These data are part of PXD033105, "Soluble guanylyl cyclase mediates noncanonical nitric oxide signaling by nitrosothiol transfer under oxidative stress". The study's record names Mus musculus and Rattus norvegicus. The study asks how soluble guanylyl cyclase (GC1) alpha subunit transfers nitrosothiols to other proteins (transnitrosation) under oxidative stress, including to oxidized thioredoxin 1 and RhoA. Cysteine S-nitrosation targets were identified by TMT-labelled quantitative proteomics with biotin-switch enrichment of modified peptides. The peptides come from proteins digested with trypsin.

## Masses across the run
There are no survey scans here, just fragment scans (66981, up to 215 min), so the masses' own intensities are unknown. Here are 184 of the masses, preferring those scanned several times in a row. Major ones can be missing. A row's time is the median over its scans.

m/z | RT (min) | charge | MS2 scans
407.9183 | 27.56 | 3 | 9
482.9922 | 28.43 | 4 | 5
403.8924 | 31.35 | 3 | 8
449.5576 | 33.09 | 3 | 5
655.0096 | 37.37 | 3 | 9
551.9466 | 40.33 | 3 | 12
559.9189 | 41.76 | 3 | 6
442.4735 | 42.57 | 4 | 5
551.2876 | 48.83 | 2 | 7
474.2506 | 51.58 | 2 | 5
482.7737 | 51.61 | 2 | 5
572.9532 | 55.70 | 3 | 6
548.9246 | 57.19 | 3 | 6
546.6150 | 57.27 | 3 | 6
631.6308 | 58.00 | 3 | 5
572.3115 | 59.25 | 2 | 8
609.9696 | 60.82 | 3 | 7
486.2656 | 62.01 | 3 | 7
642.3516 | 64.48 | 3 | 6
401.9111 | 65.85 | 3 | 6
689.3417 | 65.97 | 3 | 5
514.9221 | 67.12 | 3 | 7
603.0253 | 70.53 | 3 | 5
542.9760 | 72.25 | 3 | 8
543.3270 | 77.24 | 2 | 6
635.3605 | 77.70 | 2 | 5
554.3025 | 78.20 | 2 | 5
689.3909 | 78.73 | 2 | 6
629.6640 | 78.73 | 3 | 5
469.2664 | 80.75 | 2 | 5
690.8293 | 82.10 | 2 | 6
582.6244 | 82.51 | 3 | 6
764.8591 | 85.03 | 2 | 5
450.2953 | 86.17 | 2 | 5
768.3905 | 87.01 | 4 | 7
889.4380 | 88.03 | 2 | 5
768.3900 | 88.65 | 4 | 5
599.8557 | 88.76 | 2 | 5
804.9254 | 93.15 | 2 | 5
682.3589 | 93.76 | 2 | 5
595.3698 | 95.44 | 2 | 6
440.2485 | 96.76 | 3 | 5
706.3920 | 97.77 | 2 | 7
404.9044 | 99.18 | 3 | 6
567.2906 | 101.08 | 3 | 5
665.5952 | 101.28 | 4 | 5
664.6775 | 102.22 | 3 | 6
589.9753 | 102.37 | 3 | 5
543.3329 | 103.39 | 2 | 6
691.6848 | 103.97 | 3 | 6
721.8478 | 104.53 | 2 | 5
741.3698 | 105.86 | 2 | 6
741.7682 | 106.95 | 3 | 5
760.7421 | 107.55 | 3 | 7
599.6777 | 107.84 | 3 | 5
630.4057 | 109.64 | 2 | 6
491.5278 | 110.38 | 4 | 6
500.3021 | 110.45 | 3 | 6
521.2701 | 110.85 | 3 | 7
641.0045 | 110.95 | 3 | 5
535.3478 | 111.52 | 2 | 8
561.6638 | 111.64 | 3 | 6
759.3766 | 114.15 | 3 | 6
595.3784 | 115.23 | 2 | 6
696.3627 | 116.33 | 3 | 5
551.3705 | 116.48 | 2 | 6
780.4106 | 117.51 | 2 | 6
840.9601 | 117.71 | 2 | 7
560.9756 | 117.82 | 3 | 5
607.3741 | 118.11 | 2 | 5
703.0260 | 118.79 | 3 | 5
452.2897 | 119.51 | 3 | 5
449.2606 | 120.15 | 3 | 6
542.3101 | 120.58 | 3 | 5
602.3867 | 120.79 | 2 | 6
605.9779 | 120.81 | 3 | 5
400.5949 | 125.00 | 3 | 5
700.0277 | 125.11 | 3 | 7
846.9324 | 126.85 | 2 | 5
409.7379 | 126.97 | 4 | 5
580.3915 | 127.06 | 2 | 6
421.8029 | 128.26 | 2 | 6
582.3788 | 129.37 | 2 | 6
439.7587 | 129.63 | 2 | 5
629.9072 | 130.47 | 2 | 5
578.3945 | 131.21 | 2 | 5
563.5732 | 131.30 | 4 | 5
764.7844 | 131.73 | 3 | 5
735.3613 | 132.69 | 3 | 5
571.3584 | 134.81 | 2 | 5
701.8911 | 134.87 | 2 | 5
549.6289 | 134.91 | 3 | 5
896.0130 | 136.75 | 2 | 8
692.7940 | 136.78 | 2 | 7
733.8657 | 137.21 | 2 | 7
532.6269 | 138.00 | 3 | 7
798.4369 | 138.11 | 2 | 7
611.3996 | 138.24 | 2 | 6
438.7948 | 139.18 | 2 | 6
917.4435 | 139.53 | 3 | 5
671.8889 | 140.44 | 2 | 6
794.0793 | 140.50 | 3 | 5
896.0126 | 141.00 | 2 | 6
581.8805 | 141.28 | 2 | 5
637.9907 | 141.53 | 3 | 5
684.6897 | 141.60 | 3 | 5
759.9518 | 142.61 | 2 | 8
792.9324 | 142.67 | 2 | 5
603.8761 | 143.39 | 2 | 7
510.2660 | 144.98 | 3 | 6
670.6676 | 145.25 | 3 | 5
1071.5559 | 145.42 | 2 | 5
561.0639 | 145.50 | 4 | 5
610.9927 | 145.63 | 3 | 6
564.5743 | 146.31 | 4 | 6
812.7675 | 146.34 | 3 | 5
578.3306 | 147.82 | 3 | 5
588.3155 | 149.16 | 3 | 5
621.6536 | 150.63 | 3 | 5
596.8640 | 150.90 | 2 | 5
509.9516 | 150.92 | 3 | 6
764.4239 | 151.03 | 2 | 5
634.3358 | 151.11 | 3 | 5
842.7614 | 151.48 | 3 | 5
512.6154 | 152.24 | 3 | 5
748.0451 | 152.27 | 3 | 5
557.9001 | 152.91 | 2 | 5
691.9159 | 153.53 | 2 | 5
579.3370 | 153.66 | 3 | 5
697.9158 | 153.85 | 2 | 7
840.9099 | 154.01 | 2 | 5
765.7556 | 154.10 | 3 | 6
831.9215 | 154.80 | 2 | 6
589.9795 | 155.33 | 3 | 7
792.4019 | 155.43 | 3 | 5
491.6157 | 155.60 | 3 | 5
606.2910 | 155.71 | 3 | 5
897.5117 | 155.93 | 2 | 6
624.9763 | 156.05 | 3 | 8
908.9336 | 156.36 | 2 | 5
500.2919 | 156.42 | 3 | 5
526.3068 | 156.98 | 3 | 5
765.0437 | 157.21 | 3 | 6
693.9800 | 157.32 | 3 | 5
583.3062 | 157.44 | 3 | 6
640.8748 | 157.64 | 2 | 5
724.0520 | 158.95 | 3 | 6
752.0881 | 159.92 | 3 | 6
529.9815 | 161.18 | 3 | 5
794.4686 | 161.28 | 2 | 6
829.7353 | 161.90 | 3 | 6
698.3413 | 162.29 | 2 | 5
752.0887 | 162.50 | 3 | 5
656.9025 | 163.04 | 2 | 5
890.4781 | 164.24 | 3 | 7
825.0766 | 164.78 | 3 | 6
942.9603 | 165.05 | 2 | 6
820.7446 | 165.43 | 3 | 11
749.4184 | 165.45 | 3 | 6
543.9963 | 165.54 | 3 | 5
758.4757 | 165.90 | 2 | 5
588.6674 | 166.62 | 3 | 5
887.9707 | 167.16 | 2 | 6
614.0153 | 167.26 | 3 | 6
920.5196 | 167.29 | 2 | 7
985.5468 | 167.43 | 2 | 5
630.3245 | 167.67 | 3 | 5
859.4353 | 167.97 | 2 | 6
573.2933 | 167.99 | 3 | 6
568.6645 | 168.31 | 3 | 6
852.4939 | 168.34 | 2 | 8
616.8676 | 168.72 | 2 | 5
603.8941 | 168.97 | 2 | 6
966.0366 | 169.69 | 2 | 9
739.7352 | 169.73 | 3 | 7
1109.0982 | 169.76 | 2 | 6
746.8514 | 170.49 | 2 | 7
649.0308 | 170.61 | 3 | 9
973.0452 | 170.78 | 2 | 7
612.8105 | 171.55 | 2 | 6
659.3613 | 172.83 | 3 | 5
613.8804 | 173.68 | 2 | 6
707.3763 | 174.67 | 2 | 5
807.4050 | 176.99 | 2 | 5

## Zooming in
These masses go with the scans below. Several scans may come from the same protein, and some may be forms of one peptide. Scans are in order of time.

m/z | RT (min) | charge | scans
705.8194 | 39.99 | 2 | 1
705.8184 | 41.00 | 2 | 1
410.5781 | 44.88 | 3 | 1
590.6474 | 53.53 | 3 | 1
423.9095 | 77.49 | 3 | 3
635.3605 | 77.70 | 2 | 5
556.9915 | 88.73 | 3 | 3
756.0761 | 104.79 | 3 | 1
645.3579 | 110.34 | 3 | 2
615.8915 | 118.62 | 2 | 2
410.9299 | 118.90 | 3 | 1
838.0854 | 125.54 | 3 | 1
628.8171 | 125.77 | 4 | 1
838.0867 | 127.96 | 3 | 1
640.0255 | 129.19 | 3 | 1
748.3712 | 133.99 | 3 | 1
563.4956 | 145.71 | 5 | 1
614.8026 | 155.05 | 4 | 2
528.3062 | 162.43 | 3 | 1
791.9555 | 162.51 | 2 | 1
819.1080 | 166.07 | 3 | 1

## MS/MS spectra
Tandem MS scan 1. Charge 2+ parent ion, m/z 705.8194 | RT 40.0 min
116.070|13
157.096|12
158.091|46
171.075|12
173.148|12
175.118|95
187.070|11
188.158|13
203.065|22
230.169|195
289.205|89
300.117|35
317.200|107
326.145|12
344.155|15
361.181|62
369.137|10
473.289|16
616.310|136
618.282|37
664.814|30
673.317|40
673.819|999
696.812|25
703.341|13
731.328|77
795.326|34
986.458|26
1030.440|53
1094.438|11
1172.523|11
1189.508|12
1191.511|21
Best match: [+229.1629]-SPSDSM[+15.9949]AEGER
P(correct): 99%
Could also be: -
From: A-kinase anchor protein 2 (Akap2, Q5U301, Rattus norvegicus)
Peak identities: 158.091 (y1-17), 175.118 (y1), 230.169 (cleaved tag), 289.205 (a1), 300.117 (int. PSD), 317.200 (b1), 344.155 (y3-17), 361.181 (y3), 473.289 (a3), 616.310 (b4), 673.819 (parent-64^2), 696.812 (parent-18^2), 703.341 (b5), 731.328 (y7-64), 795.326 (y7), 986.458 (b8-64), 1030.440 (y10-64), 1094.438 (y10), 1172.523 (b10-64)

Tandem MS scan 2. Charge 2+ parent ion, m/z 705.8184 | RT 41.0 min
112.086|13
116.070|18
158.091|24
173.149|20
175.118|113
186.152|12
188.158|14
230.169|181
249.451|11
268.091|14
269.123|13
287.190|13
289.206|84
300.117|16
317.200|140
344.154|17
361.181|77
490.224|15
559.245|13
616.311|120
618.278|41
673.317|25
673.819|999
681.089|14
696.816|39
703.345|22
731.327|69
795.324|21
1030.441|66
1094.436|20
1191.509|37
The same precursor as scan 1. The peaks in common include that scan's b1, b4, b5, y1, y3, y7 and y10.
Best match: [+229.1629]-SPSDSM[+15.9949]AEGER
P(correct): 99%
Could also be: -
From: A-kinase anchor protein 2 (Akap2, Q5U301, Rattus norvegicus)
Peak identities: 112.086 (immonium R-17), 158.091 (y1-17), 175.118 (y1), 230.169 (cleaved tag), 289.206 (a1), 300.117 (int. PSD), 317.200 (b1), 344.154 (y3-17), 361.181 (y3), 490.224 (y4), 616.311 (b4), 673.819 (parent-64^2), 696.816 (parent-18^2), 703.345 (b5), 731.327 (y7-64), 795.324 (y7), 1030.441 (y10-64), 1094.436 (y10)

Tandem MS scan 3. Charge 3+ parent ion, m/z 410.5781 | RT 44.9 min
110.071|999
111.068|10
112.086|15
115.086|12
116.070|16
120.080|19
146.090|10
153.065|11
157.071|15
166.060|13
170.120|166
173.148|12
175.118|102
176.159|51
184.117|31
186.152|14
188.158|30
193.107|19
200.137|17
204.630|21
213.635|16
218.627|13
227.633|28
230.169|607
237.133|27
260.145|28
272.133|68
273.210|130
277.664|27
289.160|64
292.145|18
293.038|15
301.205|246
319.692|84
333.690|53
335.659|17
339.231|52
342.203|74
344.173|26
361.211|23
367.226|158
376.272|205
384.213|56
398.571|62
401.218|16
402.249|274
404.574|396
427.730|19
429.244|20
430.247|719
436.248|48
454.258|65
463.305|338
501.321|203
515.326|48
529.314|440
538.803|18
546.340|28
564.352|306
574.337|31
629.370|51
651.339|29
Best match: [+229.1629]-AEVHTSK[+229.1629]
P(correct): 98%
Could also be: -
From: A-kinase anchor protein 2 (Akap2, Q5U301, Rattus norvegicus)
Peak identities: 110.071 (immonium H), 230.169 (cleaved tag), 237.133 (int. VH), 273.210 (a1), 301.205 (b1), 333.690 (b4^2), 342.203 (y4-18^2), 376.272 (y1), 384.213 (b5^2), 402.249 (a2), 404.574 (parent-18^3), 427.730 (b6^2), 430.247 (b2), 463.305 (y2), 501.321 (a3), 529.314 (b3), 546.340 (y3-18), 564.352 (y3)

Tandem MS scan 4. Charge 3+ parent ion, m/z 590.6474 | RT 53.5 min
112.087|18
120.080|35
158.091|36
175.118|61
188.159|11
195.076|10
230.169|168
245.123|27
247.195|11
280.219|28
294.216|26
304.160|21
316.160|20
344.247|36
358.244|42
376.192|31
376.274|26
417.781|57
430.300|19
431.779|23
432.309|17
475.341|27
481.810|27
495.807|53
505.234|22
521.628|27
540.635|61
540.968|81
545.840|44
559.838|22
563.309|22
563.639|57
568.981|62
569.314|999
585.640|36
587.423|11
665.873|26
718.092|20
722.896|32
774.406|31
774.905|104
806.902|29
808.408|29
Best match: [+229.1629]-K[+229.1629]QFQQM[+15.9949]ENSR
P(correct): 99%
Could also be: -
From: A-kinase anchor protein 2 (Akap2, Q5U301, Rattus norvegicus)
Peak identities: 112.087 (immonium R-17), 120.080 (immonium F), 158.091 (y1-17), 175.118 (y1), 230.169 (cleaved tag), 245.123 (y2-17), 294.216 (b1^2), 358.244 (b2^2), 376.192 (y3), 431.779 (b3^2), 495.807 (b4^2), 505.234 (y4), 559.838 (b5^2), 569.314 (parent-64^3), 587.423 (b1)

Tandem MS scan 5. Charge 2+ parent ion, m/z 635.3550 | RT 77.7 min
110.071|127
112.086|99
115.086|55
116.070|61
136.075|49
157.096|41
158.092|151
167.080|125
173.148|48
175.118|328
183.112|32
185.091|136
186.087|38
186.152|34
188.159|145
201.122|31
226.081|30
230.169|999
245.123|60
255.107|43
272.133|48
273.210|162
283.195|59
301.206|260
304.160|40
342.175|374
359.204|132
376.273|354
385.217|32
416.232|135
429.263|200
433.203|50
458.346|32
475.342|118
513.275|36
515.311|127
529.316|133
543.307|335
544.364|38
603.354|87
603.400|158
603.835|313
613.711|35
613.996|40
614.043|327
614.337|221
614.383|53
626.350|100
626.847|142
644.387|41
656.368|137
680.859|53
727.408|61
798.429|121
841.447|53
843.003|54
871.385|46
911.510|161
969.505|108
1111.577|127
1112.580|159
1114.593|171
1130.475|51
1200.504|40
Best match: [+229.1629]-AQNAPSLPSR
P(correct): 99%
Could also be: -
From: A-kinase anchor protein 2 (Akap2, Q5U301, Rattus norvegicus)
Peak identities: 112.086 (immonium R-17), 158.092 (y1-17), 175.118 (y1), 230.169 (cleaved tag), 245.123 (y2-17), 273.210 (a1), 301.206 (b1), 342.175 (y3-17), 359.204 (y3), 429.263 (b2), 515.311 (a3), 543.307 (b3), 614.337 (b4), 626.350 (parent-18^2), 626.847 (parent-17^2), 656.368 (y6), 727.408 (y7), 798.429 (b6), 841.447 (y8), 911.510 (b7), 969.505 (y9)

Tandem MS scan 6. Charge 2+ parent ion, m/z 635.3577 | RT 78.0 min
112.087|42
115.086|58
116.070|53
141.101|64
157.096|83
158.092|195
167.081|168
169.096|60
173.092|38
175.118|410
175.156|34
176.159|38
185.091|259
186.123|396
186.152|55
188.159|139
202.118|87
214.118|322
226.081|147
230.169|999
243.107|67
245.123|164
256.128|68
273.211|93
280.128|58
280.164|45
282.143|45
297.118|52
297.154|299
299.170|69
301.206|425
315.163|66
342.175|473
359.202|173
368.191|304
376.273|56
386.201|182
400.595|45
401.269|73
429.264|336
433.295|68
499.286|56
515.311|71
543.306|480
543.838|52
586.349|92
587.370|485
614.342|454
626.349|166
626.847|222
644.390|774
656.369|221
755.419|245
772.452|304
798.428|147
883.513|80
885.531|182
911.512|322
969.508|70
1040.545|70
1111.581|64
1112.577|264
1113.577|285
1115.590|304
Same precursor as scan 5 and at about the same time. Recurring here: scan 5's b3, b4, b6, b7, y1, y3, y6 and y9.
Best match: [+229.1629]-AQNAPSLPSR
P(correct): 99%
Could also be: -
From: A-kinase anchor protein 2 (Akap2, Q5U301, Rattus norvegicus)
Peak identities: 112.087 (immonium R-17), 158.092 (y1-17), 175.118 (y1), 230.169 (cleaved tag), 245.123 (y2-17), 256.128 (int. APS), 273.211 (a1), 280.164 (y5^2), 301.206 (b1), 342.175 (y3-17), 359.202 (y3), 401.269 (a2), 429.264 (b2), 515.311 (a3), 543.306 (b3), 586.349 (a4), 614.342 (b4), 626.349 (parent-18^2), 626.847 (parent-17^2), 656.369 (y6), 798.428 (b6), 883.513 (a7), 911.512 (b7), 969.508 (y9)

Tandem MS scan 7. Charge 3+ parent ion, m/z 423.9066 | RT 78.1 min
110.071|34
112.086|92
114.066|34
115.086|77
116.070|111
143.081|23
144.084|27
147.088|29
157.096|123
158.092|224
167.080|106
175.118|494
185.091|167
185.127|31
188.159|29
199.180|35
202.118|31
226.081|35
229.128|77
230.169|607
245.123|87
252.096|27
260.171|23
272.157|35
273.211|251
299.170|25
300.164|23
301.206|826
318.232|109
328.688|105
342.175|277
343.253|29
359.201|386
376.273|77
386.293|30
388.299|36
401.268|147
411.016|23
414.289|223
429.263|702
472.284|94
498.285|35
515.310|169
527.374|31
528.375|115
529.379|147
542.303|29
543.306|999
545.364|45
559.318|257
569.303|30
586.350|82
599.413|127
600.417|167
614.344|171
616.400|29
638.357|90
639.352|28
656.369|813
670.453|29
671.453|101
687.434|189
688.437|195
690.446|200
The same neutral mass as scan 5, in a different charge state and at about the same time. Recurring here: scan 5's b1, b2, b3, b4, y1, y3 and y6.
Best match: [+229.1629]-AQNAPSLPSR
P(correct): 99%
Could also be: -
From: A-kinase anchor protein 2 (Akap2, Q5U301, Rattus norvegicus)
Peak identities: 112.086 (immonium R-17), 157.096 (int. PS-28), 158.092 (y1-17), 167.080 (int. PS-18), 175.118 (y1), 185.091 (int. PS), 230.169 (cleaved tag), 245.123 (y2-17), 273.211 (a1), 301.206 (b1), 328.688 (y6^2), 342.175 (y3-17), 359.201 (y3), 401.268 (a2), 429.263 (b2), 472.284 (y4), 515.310 (a3), 543.306 (b3), 559.318 (y5), 586.350 (a4), 614.344 (b4), 638.357 (y6-18), 656.369 (y6)

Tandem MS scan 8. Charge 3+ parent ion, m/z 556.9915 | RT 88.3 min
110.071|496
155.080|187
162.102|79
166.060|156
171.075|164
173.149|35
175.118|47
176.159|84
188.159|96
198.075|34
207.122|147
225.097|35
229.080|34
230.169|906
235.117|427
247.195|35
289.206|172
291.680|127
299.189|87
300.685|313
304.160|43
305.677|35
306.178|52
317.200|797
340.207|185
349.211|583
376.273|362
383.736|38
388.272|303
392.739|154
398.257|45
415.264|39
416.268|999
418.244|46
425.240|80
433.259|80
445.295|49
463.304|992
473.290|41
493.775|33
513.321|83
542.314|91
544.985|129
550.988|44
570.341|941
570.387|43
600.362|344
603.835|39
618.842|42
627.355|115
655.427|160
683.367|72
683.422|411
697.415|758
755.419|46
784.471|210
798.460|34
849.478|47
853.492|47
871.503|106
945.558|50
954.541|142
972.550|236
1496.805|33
Best match: [+229.1629]-SVPGITSTPHSK[+229.1629]
P(correct): 99%
Could also be: -
From: A-kinase anchor protein 2 (Akap2, Q5U301, Rattus norvegicus)
Peak identities: 110.071 (immonium H), 155.080 (int. PG), 207.122 (int. PH-28), 225.097 (int. HS), 230.169 (cleaved tag), 235.117 (int. PH), 289.206 (a1), 291.680 (y3-18^2), 300.685 (y3^2), 317.200 (b1), 340.207 (y4-18^2), 349.211 (y4^2), 376.273 (y1), 388.272 (a2), 398.257 (b2-18), 416.268 (b2), 445.295 (y2-18), 463.304 (y2), 493.775 (y7^2), 513.321 (b3), 550.988 (parent-18^3), 570.341 (b4), 600.362 (y3), 603.835 (b10^2), 618.842 (y10-17^2), 627.355 (y10^2), 655.427 (a5), 683.422 (b5), 697.415 (y4), 784.471 (b6), 798.460 (y5), 853.492 (b7-18), 871.503 (b7), 954.541 (b8-18), 972.550 (b8)

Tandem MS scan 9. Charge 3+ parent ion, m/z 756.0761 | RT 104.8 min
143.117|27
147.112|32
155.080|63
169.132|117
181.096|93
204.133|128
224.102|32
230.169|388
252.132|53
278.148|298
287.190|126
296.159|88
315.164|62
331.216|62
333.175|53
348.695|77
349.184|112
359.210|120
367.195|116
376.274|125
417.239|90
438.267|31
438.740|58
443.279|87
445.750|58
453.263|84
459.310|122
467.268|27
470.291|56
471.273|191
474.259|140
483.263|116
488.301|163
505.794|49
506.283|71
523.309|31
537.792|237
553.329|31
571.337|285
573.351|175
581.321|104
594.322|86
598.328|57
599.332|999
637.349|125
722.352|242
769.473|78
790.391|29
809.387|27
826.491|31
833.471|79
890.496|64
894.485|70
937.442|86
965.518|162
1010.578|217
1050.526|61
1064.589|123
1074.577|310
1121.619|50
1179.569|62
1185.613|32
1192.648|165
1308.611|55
Best match: [+229.1629]-GPSQPPTAVQPSGPVNM[+15.9949]K[+229.1629]
P(correct): 99%
Could also be: -
From: A-kinase anchor protein 2 (Akap2, Q5U301, Rattus norvegicus)
Peak identities: 155.080 (int. GP), 230.169 (cleaved tag), 278.148 (int. PPT-18), 287.190 (b1), 296.159 (int. PPT), 367.195 (int. PPTA), 376.274 (y1), 417.239 (y5^2), 443.279 (a3), 445.750 (y6^2), 453.263 (b3-18), 459.310 (y2-64), 471.273 (b3), 505.794 (y8-64^2), 506.283 (y2-17), 523.309 (y2), 537.792 (y8^2), 571.337 (a4), 573.351 (y3-64), 581.321 (b4-18), 594.322 (int. PPTAVQ), 599.332 (b4), 637.349 (y3), 769.473 (y5-64), 826.491 (y6-64), 833.471 (y5), 890.496 (y6), 894.485 (b7), 965.518 (b8), 1010.578 (y8-64), 1064.589 (b9), 1074.577 (y8), 1185.613 (y9-17), 1192.648 (b10)

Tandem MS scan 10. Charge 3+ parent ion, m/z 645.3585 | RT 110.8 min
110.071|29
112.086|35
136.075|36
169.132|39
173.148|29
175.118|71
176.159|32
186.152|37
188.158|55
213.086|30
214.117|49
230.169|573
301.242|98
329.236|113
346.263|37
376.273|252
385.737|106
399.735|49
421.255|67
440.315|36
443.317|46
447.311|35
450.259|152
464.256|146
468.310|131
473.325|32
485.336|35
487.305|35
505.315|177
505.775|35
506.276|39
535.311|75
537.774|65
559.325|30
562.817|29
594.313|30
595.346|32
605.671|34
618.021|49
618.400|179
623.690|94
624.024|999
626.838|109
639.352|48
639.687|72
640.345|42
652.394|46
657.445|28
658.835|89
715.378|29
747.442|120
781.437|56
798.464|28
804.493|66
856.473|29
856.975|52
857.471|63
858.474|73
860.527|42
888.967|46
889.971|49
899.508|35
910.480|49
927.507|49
Best match: [+229.1629]-VRPSEEM[+15.9949]IELEK[+229.1629]
P(correct): 99%
Could also be: -
From: A-kinase anchor protein 2 (Akap2, Q5U301, Rattus norvegicus) (or a close relative)
Peak identities: 112.086 (immonium R-17), 230.169 (cleaved tag), 301.242 (a1), 329.236 (b1), 376.273 (y1), 399.735 (b5^2), 464.256 (b6^2), 468.310 (b2-17), 485.336 (b2), 487.305 (y2-18), 505.315 (y2), 537.774 (b7^2), 594.313 (b8^2), 618.400 (y3), 624.024 (parent-64^3), 639.352 (parent-18^3), 639.687 (parent-17^3), 652.394 (b4-17), 658.835 (b9^2), 715.378 (b10^2), 747.442 (y4), 781.437 (b5-17), 798.464 (b5), 860.527 (y5), 899.508 (a6), 910.480 (b6-17), 927.507 (b6)

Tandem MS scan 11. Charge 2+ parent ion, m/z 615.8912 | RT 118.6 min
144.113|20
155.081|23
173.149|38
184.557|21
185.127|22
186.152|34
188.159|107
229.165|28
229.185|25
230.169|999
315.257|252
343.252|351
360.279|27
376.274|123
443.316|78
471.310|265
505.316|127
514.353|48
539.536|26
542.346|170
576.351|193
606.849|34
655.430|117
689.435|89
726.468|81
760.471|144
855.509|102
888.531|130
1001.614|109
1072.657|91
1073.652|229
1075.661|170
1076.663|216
Best match: [+229.1629]-LQAIAEK[+229.1629]
P(correct): 98%
Could also be: -
From: a variant or close relative of A-kinase anchor protein 2 (Akap2, Q5U301, Rattus norvegicus)
Peak identities: 185.127 (int. AI), 230.169 (cleaved tag), 315.257 (a1), 343.252 (b1), 376.274 (y1), 443.316 (a2), 471.310 (b2), 505.316 (y2), 514.353 (a3), 542.346 (b3), 576.351 (y3), 655.430 (b4), 689.435 (y4), 726.468 (b5), 760.471 (y5), 855.509 (b6), 888.531 (y6)

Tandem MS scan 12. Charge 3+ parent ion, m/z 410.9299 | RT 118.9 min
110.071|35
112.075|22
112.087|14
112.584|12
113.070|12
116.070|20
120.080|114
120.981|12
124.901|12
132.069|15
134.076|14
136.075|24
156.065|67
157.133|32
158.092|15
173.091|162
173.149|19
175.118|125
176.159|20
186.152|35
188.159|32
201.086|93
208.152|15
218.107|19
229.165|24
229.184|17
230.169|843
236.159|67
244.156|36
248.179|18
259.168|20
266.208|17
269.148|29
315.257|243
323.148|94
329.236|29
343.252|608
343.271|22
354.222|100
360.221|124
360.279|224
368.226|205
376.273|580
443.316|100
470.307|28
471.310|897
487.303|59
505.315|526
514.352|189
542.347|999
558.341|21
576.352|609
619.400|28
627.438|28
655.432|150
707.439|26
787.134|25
Same neutral mass as scan 11, at another charge and at about the same time. Shared peaks include that scan's b1, b2, b3, b4, y1, y2 and y3.
Best match: [+229.1629]-LQAIAEK[+229.1629]
P(correct): 95%
Could also be: -
From: a variant or close relative of A-kinase anchor protein 2 (Akap2, Q5U301, Rattus norvegicus)
Peak identities: 173.091 (int. AE-28), 201.086 (int. AE), 230.169 (cleaved tag), 244.156 (y2-18^2), 315.257 (a1), 343.252 (b1), 376.273 (y1), 443.316 (a2), 471.310 (b2), 487.303 (y2-18), 505.315 (y2), 514.352 (a3), 542.347 (b3), 558.341 (y3-18), 576.352 (y3), 627.438 (a4), 655.432 (b4)

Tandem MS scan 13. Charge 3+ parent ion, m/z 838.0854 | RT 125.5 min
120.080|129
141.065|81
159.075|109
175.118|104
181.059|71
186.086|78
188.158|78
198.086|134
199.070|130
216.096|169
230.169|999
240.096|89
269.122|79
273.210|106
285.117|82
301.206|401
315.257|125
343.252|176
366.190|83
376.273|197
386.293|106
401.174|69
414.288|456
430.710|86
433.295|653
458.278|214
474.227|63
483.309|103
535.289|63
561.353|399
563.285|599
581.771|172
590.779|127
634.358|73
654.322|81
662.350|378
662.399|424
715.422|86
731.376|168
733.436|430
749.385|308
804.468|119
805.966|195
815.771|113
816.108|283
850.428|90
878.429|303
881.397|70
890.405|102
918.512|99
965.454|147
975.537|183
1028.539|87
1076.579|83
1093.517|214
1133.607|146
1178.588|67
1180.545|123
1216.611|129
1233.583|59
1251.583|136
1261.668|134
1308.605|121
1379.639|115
Best match: [+229.1629]-ALC[+45.9877]VSESQSAGAGTGNAATQGK[+229.1629]
P(correct): 99%
Could also be: -
From: A-kinase anchor protein 2 (Akap2, Q5U301, Rattus norvegicus)
Peak identities: 141.065 (int. SA-18), 159.075 (int. SA), 186.086 (int. NA), 198.086 (int. SQ-18), 216.096 (int. SQ), 230.169 (cleaved tag), 273.210 (a1), 301.206 (b1), 376.273 (y1), 386.293 (a2), 414.288 (b2), 433.295 (y2), 535.289 (a3), 561.353 (y3), 563.285 (b3), 634.358 (a4), 662.350 (b4), 662.399 (y4), 715.422 (y5-18), 731.376 (b5-18), 733.436 (y5), 749.385 (b5), 804.468 (y6), 850.428 (a6), 878.429 (b6), 918.512 (y7), 965.454 (b7), 975.537 (y8), 1076.579 (y9), 1093.517 (b8), 1133.607 (y10), 1180.545 (b9), 1233.583 (b10-18), 1251.583 (b10), 1261.668 (y12), 1308.605 (b11), 1379.639 (b12)

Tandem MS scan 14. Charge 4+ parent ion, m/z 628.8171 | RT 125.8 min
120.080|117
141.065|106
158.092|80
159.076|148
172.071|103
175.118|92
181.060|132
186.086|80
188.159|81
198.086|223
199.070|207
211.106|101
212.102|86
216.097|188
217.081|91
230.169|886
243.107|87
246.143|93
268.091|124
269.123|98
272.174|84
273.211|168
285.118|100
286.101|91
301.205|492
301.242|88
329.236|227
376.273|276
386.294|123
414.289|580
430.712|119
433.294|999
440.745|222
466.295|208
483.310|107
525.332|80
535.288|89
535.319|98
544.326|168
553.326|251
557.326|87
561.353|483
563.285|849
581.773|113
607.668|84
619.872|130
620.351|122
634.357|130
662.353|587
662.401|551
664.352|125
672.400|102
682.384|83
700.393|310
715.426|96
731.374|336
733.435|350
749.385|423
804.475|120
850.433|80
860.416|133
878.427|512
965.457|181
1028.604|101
The same neutral mass as scan 13, at another charge and at about the same time. The peaks in common include scan 13's b6, b7, y1, y2, y3, y4, y5 and y6.
Best match: [+229.1629]-ALC[+45.9877]VSESQSAGAGTGNAATQGK[+229.1629]
P(correct): 99%
Could also be: -
From: A-kinase anchor protein 2 (Akap2, Q5U301, Rattus norvegicus)
Peak identities: 141.065 (int. SA-18), 158.092 (int. NA-28), 159.076 (int. SA), 172.071 (int. GN), 186.086 (int. NA), 198.086 (int. SQ-18), 199.070 (int. SE-18), 216.097 (int. SQ), 217.081 (int. SE), 230.169 (cleaved tag), 243.107 (int. GNA), 273.211 (a1), 301.205 (b1), 376.273 (y1), 386.294 (a2), 414.289 (b2), 433.294 (y2), 535.288 (a3), 544.326 (y3-17), 561.353 (y3), 563.285 (b3), 634.357 (a4), 662.353 (b4), 662.401 (y4), 715.426 (y5-18), 731.374 (b5-18), 733.435 (y5), 749.385 (b5), 804.475 (y6), 850.433 (a6), 860.416 (b6-18), 878.427 (b6), 965.457 (b7)

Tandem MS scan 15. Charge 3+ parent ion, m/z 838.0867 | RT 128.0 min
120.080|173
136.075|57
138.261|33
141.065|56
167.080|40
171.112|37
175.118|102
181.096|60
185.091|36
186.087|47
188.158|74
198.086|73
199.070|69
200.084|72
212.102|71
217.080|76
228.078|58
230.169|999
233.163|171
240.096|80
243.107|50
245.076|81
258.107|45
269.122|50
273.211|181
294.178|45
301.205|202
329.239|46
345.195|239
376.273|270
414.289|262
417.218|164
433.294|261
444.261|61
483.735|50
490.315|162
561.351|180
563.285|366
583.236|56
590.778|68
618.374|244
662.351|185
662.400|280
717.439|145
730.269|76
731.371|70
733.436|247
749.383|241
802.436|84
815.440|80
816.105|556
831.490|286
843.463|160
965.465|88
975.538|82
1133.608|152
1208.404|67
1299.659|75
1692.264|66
The same neutral mass as scan 14, in a different charge state, but 2 min later. The peaks in common include scan 14's b4, b5, b7, y1, y2, y3, y4 and y5.
Best match: [+229.1629]-ALC[+45.9877]VSESQSAGAGTGNAATQGK[+229.1629]
P(correct): 99%
Could also be: -
From: A-kinase anchor protein 2 (Akap2, Q5U301, Rattus norvegicus)
Peak identities: 186.087 (int. GAG), 230.169 (cleaved tag), 243.107 (int. GNA), 273.211 (a1), 301.205 (b1), 376.273 (y1), 414.289 (b2), 433.294 (y2), 561.351 (y3), 563.285 (b3), 662.351 (b4), 662.400 (y4), 731.371 (b5-18), 733.436 (y5), 749.383 (b5), 965.465 (b7), 975.538 (y8), 1133.608 (y10)

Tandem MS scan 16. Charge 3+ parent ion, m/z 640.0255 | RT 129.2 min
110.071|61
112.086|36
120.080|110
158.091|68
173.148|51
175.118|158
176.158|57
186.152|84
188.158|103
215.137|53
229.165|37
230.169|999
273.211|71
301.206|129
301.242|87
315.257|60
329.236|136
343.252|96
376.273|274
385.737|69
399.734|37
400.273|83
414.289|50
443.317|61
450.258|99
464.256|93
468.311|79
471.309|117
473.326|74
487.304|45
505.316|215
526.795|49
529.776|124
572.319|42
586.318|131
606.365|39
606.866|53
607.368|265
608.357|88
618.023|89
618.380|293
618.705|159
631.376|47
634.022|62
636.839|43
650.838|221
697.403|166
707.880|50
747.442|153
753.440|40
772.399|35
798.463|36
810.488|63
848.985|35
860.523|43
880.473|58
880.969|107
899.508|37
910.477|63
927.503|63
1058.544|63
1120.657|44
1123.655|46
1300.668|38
Compared with scan 10, the neutral mass is about 16.00 Da lighter. Shared peaks include that scan's b5, b5^2, b6, b6^2, y1, y2, y4 and y5. Shifted by that mass, divided by the ion's charge: scan 10's b7^2 to 529.776, b8^2 to 586.318, b9^2 to 650.838.
Best match: [+229.1629]-VRPSEEMIELEK[+229.1629]
P(correct): 99%
Could also be: -
From: A-kinase anchor protein 2 (Akap2, Q5U301, Rattus norvegicus) (or a close relative)
Peak identities: 112.086 (immonium R-17), 230.169 (cleaved tag), 301.242 (a1), 329.236 (b1), 376.273 (y1), 399.734 (b5^2), 464.256 (b6^2), 468.311 (b2-17), 487.304 (y2-18), 505.316 (y2), 529.776 (b7^2), 586.318 (b8^2), 634.022 (parent-18^3), 650.838 (b9^2), 747.442 (y4), 798.463 (b5), 860.523 (y5), 899.508 (a6), 910.477 (b6-17), 927.503 (b6), 1058.544 (b7), 1300.668 (b9)

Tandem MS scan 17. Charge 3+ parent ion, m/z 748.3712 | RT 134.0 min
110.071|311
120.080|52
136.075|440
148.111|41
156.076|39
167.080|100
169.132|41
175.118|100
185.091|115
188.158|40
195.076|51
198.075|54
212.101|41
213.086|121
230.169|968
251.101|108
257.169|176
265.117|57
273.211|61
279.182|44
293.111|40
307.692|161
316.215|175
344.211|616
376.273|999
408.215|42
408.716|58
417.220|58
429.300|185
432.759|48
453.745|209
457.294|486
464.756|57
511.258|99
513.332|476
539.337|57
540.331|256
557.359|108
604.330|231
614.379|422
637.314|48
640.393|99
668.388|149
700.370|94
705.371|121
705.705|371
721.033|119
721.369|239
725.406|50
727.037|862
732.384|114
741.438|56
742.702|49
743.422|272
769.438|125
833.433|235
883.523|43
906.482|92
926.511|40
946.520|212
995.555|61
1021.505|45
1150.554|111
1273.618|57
Best match: [+229.1629]-NLM[+15.9949]QTLM[+15.9949]EDYETHK[+229.1629]
P(correct): 99%
Could also be: -
From: A-kinase anchor protein 2 (Akap2, Q5U301, Rattus norvegicus) (or a close relative)
Peak identities: 110.071 (immonium H), 136.075 (immonium Y), 230.169 (cleaved tag), 257.169 (y2^2), 265.117 (int. YE-28), 293.111 (int. YE), 307.692 (y3^2), 316.215 (a1), 344.211 (b1), 376.273 (y1), 429.300 (a2), 453.745 (y5^2), 457.294 (b2), 511.258 (y6^2), 513.332 (y2), 540.331 (b3-64), 604.330 (b3), 614.379 (y3), 668.388 (b4-64), 725.406 (y4-18), 727.037 (parent-64^3), 732.384 (b4), 743.422 (y4), 769.438 (b5-64), 833.433 (b5), 906.482 (y5), 946.520 (b6), 1021.505 (y6), 1150.554 (y7), 1273.618 (b9-64)

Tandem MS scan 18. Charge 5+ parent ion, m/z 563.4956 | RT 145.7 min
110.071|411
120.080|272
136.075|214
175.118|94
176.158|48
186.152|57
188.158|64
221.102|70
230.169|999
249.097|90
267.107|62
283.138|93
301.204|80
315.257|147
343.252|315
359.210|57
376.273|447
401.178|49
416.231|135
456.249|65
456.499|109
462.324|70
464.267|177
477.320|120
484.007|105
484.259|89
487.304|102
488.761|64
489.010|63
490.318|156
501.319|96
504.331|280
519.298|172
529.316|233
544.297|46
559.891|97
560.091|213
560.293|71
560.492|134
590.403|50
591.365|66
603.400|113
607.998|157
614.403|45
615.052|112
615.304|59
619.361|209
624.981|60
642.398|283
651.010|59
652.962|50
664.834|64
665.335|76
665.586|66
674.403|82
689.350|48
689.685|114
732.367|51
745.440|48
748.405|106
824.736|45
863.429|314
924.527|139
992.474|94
Best match: [+229.1629]-LFEEDEHEK[+229.1629]EQFC[+45.9877]IRK[+229.1629]
P(correct): 99%
Could also be: -
From: A-kinase anchor protein 2 (Akap2, Q5U301, Rattus norvegicus)
Peak identities: 110.071 (immonium H), 120.080 (immonium F), 230.169 (cleaved tag), 315.257 (a1), 343.252 (b1), 376.273 (y1), 462.324 (a2), 490.318 (b2), 519.298 (y8^3), 559.891 (parent-18^5), 560.091 (parent-17^5), 560.293 (parent-17^5 iso1), 560.492 (parent-17^5 iso2), 591.365 (a3), 607.998 (y10^3), 619.361 (b3), 624.981 (b11^3), 651.010 (y11^3), 689.350 (y12^3), 689.685 (y12^3 iso1), 732.367 (y13^3), 748.405 (b4), 863.429 (b5), 992.474 (b6)
Further peaks fit a co-eluting peptide: [+229.1629]-EGIIPANYVQK[+229.1629] (3+, m/z 564.00): 416.231 (b2), 504.331 (y2), 529.316 (b3), 603.400 (y3), 642.398 (b4), 924.527 (b7)

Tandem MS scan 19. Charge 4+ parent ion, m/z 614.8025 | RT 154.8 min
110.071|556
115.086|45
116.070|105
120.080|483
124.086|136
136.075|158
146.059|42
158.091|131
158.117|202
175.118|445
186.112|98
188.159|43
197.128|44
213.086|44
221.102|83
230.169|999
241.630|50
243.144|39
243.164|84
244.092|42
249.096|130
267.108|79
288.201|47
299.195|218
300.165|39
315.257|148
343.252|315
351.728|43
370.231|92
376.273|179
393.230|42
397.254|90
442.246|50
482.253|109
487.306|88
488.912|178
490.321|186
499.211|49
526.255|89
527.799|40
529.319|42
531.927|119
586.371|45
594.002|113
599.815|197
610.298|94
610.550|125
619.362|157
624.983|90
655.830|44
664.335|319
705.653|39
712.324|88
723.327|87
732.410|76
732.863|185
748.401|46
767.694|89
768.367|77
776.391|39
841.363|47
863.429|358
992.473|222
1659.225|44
Against scan 18, this peptide measures about 357.26 Da lighter. Recurring here: scan 18's b1, b2, b3, b4, b5, b6 and b11^3. Shifted by that mass, divided by the ion's charge: scan 18's y10^3 to 488.912 (y9^3 here), y11^3 to 531.927 (y10^3 here).
Best match: [+229.1629]-LFEEDEHEK[+229.1629]EQFC[+45.9877]IR
P(correct): 99%
Could also be: -
From: A-kinase anchor protein 2 (Akap2, Q5U301, Rattus norvegicus)
Peak identities: 110.071 (immonium H), 120.080 (immonium F), 158.091 (y1-17), 175.118 (y1), 230.169 (cleaved tag), 249.096 (int. EH-18), 267.108 (int. EH), 288.201 (y2), 315.257 (a1), 343.252 (b1), 487.306 (int. EK[+229.1629]), 488.912 (y9^3), 490.321 (b2), 531.927 (y10^3), 599.815 (y7^2), 610.298 (parent-18^4), 610.550 (parent-17^4), 619.362 (b3), 624.983 (b11^3), 664.335 (y8^2), 712.324 (y5), 732.863 (y9^2), 748.401 (b4), 841.363 (y6), 863.429 (b5), 992.473 (b6)

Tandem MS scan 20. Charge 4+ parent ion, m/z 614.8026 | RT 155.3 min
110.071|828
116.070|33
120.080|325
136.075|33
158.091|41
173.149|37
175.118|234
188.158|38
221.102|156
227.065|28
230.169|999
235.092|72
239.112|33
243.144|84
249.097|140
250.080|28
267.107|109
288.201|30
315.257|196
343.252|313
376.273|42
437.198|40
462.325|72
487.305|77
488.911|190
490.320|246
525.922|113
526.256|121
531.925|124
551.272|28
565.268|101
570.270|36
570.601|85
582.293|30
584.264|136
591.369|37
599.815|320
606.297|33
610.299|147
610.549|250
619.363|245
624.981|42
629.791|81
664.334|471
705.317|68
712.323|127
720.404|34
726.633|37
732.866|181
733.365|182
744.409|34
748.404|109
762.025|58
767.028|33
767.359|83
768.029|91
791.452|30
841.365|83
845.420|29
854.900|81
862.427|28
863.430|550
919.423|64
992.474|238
Same precursor as scan 19 and at about the same time. The peaks in common include scan 19's y2, y5, y6, y7^2, y8^2, y9^2, y9^3 and y10^3.
Best match: [+229.1629]-LFEEDEHEK[+229.1629]EQFC[+45.9877]IR
P(correct): 99%
Could also be: -
From: A-kinase anchor protein 2 (Akap2, Q5U301, Rattus norvegicus)
Peak identities: 110.071 (immonium H), 120.080 (immonium F), 158.091 (y1-17), 175.118 (y1), 230.169 (cleaved tag), 239.112 (int. EH-28), 249.097 (int. EH-18), 267.107 (int. EH), 288.201 (y2), 315.257 (a1), 343.252 (b1), 437.198 (y3), 462.325 (a2), 487.305 (int. EK[+229.1629]), 488.911 (y9^3), 490.320 (b2), 531.925 (y10^3), 565.268 (b7^2), 570.270 (y11^3), 582.293 (b10^3), 584.264 (y4), 591.369 (a3), 599.815 (y7^2), 610.299 (parent-18^4), 610.549 (parent-17^4), 619.363 (b3), 624.981 (b11^3), 629.791 (b8^2), 664.334 (y8^2), 705.317 (y14^3), 712.323 (y5), 720.404 (a4), 732.866 (y9^2), 733.365 (y9^2 iso1), 744.409 (int. EK[+229.1629]EQ), 748.404 (b4), 841.365 (y6), 845.420 (b5-18), 854.900 (y11^2), 863.430 (b5), 919.423 (y12^2), 992.474 (b6)

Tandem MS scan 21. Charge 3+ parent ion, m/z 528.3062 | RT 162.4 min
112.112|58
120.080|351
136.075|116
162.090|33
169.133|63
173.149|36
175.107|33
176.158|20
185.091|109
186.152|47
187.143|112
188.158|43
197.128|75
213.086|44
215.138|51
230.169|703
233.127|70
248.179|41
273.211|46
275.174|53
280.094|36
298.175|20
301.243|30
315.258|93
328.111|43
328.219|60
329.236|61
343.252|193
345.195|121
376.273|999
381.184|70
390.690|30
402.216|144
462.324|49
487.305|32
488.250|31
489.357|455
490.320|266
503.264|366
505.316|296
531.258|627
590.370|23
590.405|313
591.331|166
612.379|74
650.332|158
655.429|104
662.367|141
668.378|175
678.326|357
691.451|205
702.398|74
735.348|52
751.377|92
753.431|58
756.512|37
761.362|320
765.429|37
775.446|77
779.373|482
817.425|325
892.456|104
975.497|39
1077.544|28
Best match: [+229.1629]-DGEFTLTTLK[+229.1629]
P(correct): 99%
Could also be: -
From: A-kinase anchor protein 2 (Akap2, Q5U301, Rattus norvegicus) (or a close relative)
Peak identities: 120.080 (immonium F), 187.143 (int. TL-28), 197.128 (int. TL-18), 215.138 (int. TL), 230.169 (cleaved tag), 345.195 (b1), 376.273 (y1), 402.216 (b2), 489.357 (y2), 503.264 (a3), 531.258 (b3), 590.405 (y3), 650.332 (a4), 678.326 (b4), 691.451 (y4), 751.377 (a5), 761.362 (b5-18), 779.373 (b5), 892.456 (b6), 975.497 (b7-18)
Further peaks fit a co-eluting peptide: [+229.1629]-LFPDDPYEK[+229.1629] (3+, m/z 527.95): 490.320 (b2), 505.316 (y2), 668.378 (y3), 702.398 (b4), 765.429 (y4), 817.425 (b5), 1077.544 (b7)

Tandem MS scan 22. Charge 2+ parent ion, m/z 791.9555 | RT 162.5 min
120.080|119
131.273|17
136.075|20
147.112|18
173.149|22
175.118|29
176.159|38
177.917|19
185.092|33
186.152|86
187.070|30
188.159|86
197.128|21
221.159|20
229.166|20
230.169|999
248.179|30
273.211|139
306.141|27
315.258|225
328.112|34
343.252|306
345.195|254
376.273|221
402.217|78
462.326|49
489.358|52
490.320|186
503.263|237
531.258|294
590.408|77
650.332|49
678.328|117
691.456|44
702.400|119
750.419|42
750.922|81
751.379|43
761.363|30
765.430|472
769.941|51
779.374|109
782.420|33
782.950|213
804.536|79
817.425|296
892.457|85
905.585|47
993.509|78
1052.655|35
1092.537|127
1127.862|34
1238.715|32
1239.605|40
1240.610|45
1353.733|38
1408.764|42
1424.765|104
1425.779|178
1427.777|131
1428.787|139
Same neutral mass as scan 21, in a different charge state and at about the same time. Recurring here: scan 21's b3, b4, b5, b6, y1, y2, y3 and y4.
Best match: [+229.1629]-DGEFTLTTLK[+229.1629]
P(correct): 99%
Could also be: -
From: A-kinase anchor protein 2 (Akap2, Q5U301, Rattus norvegicus) (or a close relative)
Peak identities: 120.080 (immonium F), 230.169 (cleaved tag), 345.195 (b1), 376.273 (y1), 402.217 (b2), 489.358 (y2), 503.263 (a3), 531.258 (b3), 590.408 (y3), 650.332 (a4), 678.328 (b4), 691.456 (y4), 751.379 (a5), 761.363 (b5-18), 779.374 (b5), 782.950 (parent-18^2), 804.536 (y5), 892.457 (b6), 905.585 (y6), 993.509 (b7), 1052.655 (y7), 1238.715 (y9)

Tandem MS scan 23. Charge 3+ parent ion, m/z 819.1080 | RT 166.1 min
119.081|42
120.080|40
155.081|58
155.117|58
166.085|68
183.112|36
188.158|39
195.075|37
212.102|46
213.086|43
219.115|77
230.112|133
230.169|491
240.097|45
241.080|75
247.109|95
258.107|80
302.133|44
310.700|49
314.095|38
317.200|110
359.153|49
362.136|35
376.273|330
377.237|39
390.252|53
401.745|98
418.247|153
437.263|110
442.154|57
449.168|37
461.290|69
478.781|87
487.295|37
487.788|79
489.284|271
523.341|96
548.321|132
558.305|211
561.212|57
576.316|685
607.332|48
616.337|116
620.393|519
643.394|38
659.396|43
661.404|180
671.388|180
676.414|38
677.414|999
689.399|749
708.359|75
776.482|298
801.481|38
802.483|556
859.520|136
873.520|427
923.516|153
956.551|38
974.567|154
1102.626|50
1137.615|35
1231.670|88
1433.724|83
Best match: [+229.1629]-STASLLATQESDVM[+15.9949]VGPFK[+229.1629]
P(correct): 99%
Could also be: -
From: A-kinase anchor protein 2 (Akap2, Q5U301, Rattus norvegicus) (or a close relative)
Peak identities: 120.080 (immonium F), 155.081 (int. GP), 212.102 (int. TQ-18), 219.115 (int. VM[+15.9949]-28), 230.112 (int. TQ), 230.169 (cleaved tag), 240.097 (int. QE-18), 247.109 (int. VM[+15.9949]), 258.107 (int. QE), 302.133 (int. SDV), 310.700 (y3^2), 317.200 (b1), 359.153 (int. TQE), 362.136 (int. DVM[+15.9949]), 376.273 (y1), 390.252 (a2), 418.247 (b2), 449.168 (int. SDVM[+15.9949]), 461.290 (a3), 489.284 (b3), 523.341 (y2), 548.321 (a4), 558.305 (b4-18), 576.316 (b4), 620.393 (y3), 661.404 (a5), 671.388 (b5-18), 677.414 (y4), 689.399 (b5), 776.482 (y5), 802.483 (b6), 859.520 (y6-64), 873.520 (b7), 923.516 (y6), 956.551 (b8-18), 974.567 (b8), 1102.626 (b9), 1137.615 (y8), 1231.670 (b10), 1433.724 (b12)

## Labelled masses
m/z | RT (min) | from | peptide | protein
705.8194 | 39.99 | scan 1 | [+229.1629]-SPSDSM[+15.9949]AEGER | Akap2
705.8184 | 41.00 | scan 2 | [+229.1629]-SPSDSM[+15.9949]AEGER | Akap2
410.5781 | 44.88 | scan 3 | [+229.1629]-AEVHTSK[+229.1629] | Akap2
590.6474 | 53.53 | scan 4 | [+229.1629]-K[+229.1629]QFQQM[+15.9949]ENSR | Akap2
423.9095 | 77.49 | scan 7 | [+229.1629]-AQNAPSLPSR | Akap2
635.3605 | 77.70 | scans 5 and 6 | [+229.1629]-AQNAPSLPSR | Akap2
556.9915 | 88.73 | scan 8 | [+229.1629]-SVPGITSTPHSK[+229.1629] | Akap2
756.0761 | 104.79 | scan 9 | [+229.1629]-GPSQPPTAVQPSGPVNM[+15.9949]K[+229.1629] | Akap2
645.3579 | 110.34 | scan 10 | [+229.1629]-VRPSEEM[+15.9949]IELEK[+229.1629] | Akap2 (or a close relative)
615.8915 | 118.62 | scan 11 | [+229.1629]-LQAIAEK[+229.1629] | a variant or close relative of Akap2
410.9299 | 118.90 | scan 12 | [+229.1629]-LQAIAEK[+229.1629] | a variant or close relative of Akap2
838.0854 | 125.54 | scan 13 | [+229.1629]-ALC[+45.9877]VSESQSAGAGTGNAATQGK[+229.1629] | Akap2
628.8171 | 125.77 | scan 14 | [+229.1629]-ALC[+45.9877]VSESQSAGAGTGNAATQGK[+229.1629] | Akap2
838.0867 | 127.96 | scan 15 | [+229.1629]-ALC[+45.9877]VSESQSAGAGTGNAATQGK[+229.1629] | Akap2
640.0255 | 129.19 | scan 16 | [+229.1629]-VRPSEEMIELEK[+229.1629] | Akap2 (or a close relative)
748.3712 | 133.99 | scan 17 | [+229.1629]-NLM[+15.9949]QTLM[+15.9949]EDYETHK[+229.1629] | Akap2 (or a close relative)
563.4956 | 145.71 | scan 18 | [+229.1629]-LFEEDEHEK[+229.1629]EQFC[+45.9877]IRK[+229.1629] | Akap2
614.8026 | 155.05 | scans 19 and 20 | [+229.1629]-LFEEDEHEK[+229.1629]EQFC[+45.9877]IR | Akap2
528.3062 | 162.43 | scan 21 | [+229.1629]-DGEFTLTTLK[+229.1629] | Akap2 (or a close relative)
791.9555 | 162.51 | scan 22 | [+229.1629]-DGEFTLTTLK[+229.1629] | Akap2 (or a close relative)
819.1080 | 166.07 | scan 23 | [+229.1629]-STASLLATQESDVM[+15.9949]VGPFK[+229.1629] | Akap2 (or a close relative)

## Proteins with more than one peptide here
- Scans 1, 2, 3, 4, 5, 6, 7, 8, 9, 10, 11, 12, 13, 14, 15, 16, 17, 18, 19, 20, 21, 22 and 23: 14 peptides of A-kinase anchor protein 2 (Akap2, Q5U301, Rattus norvegicus) or of its close relatives.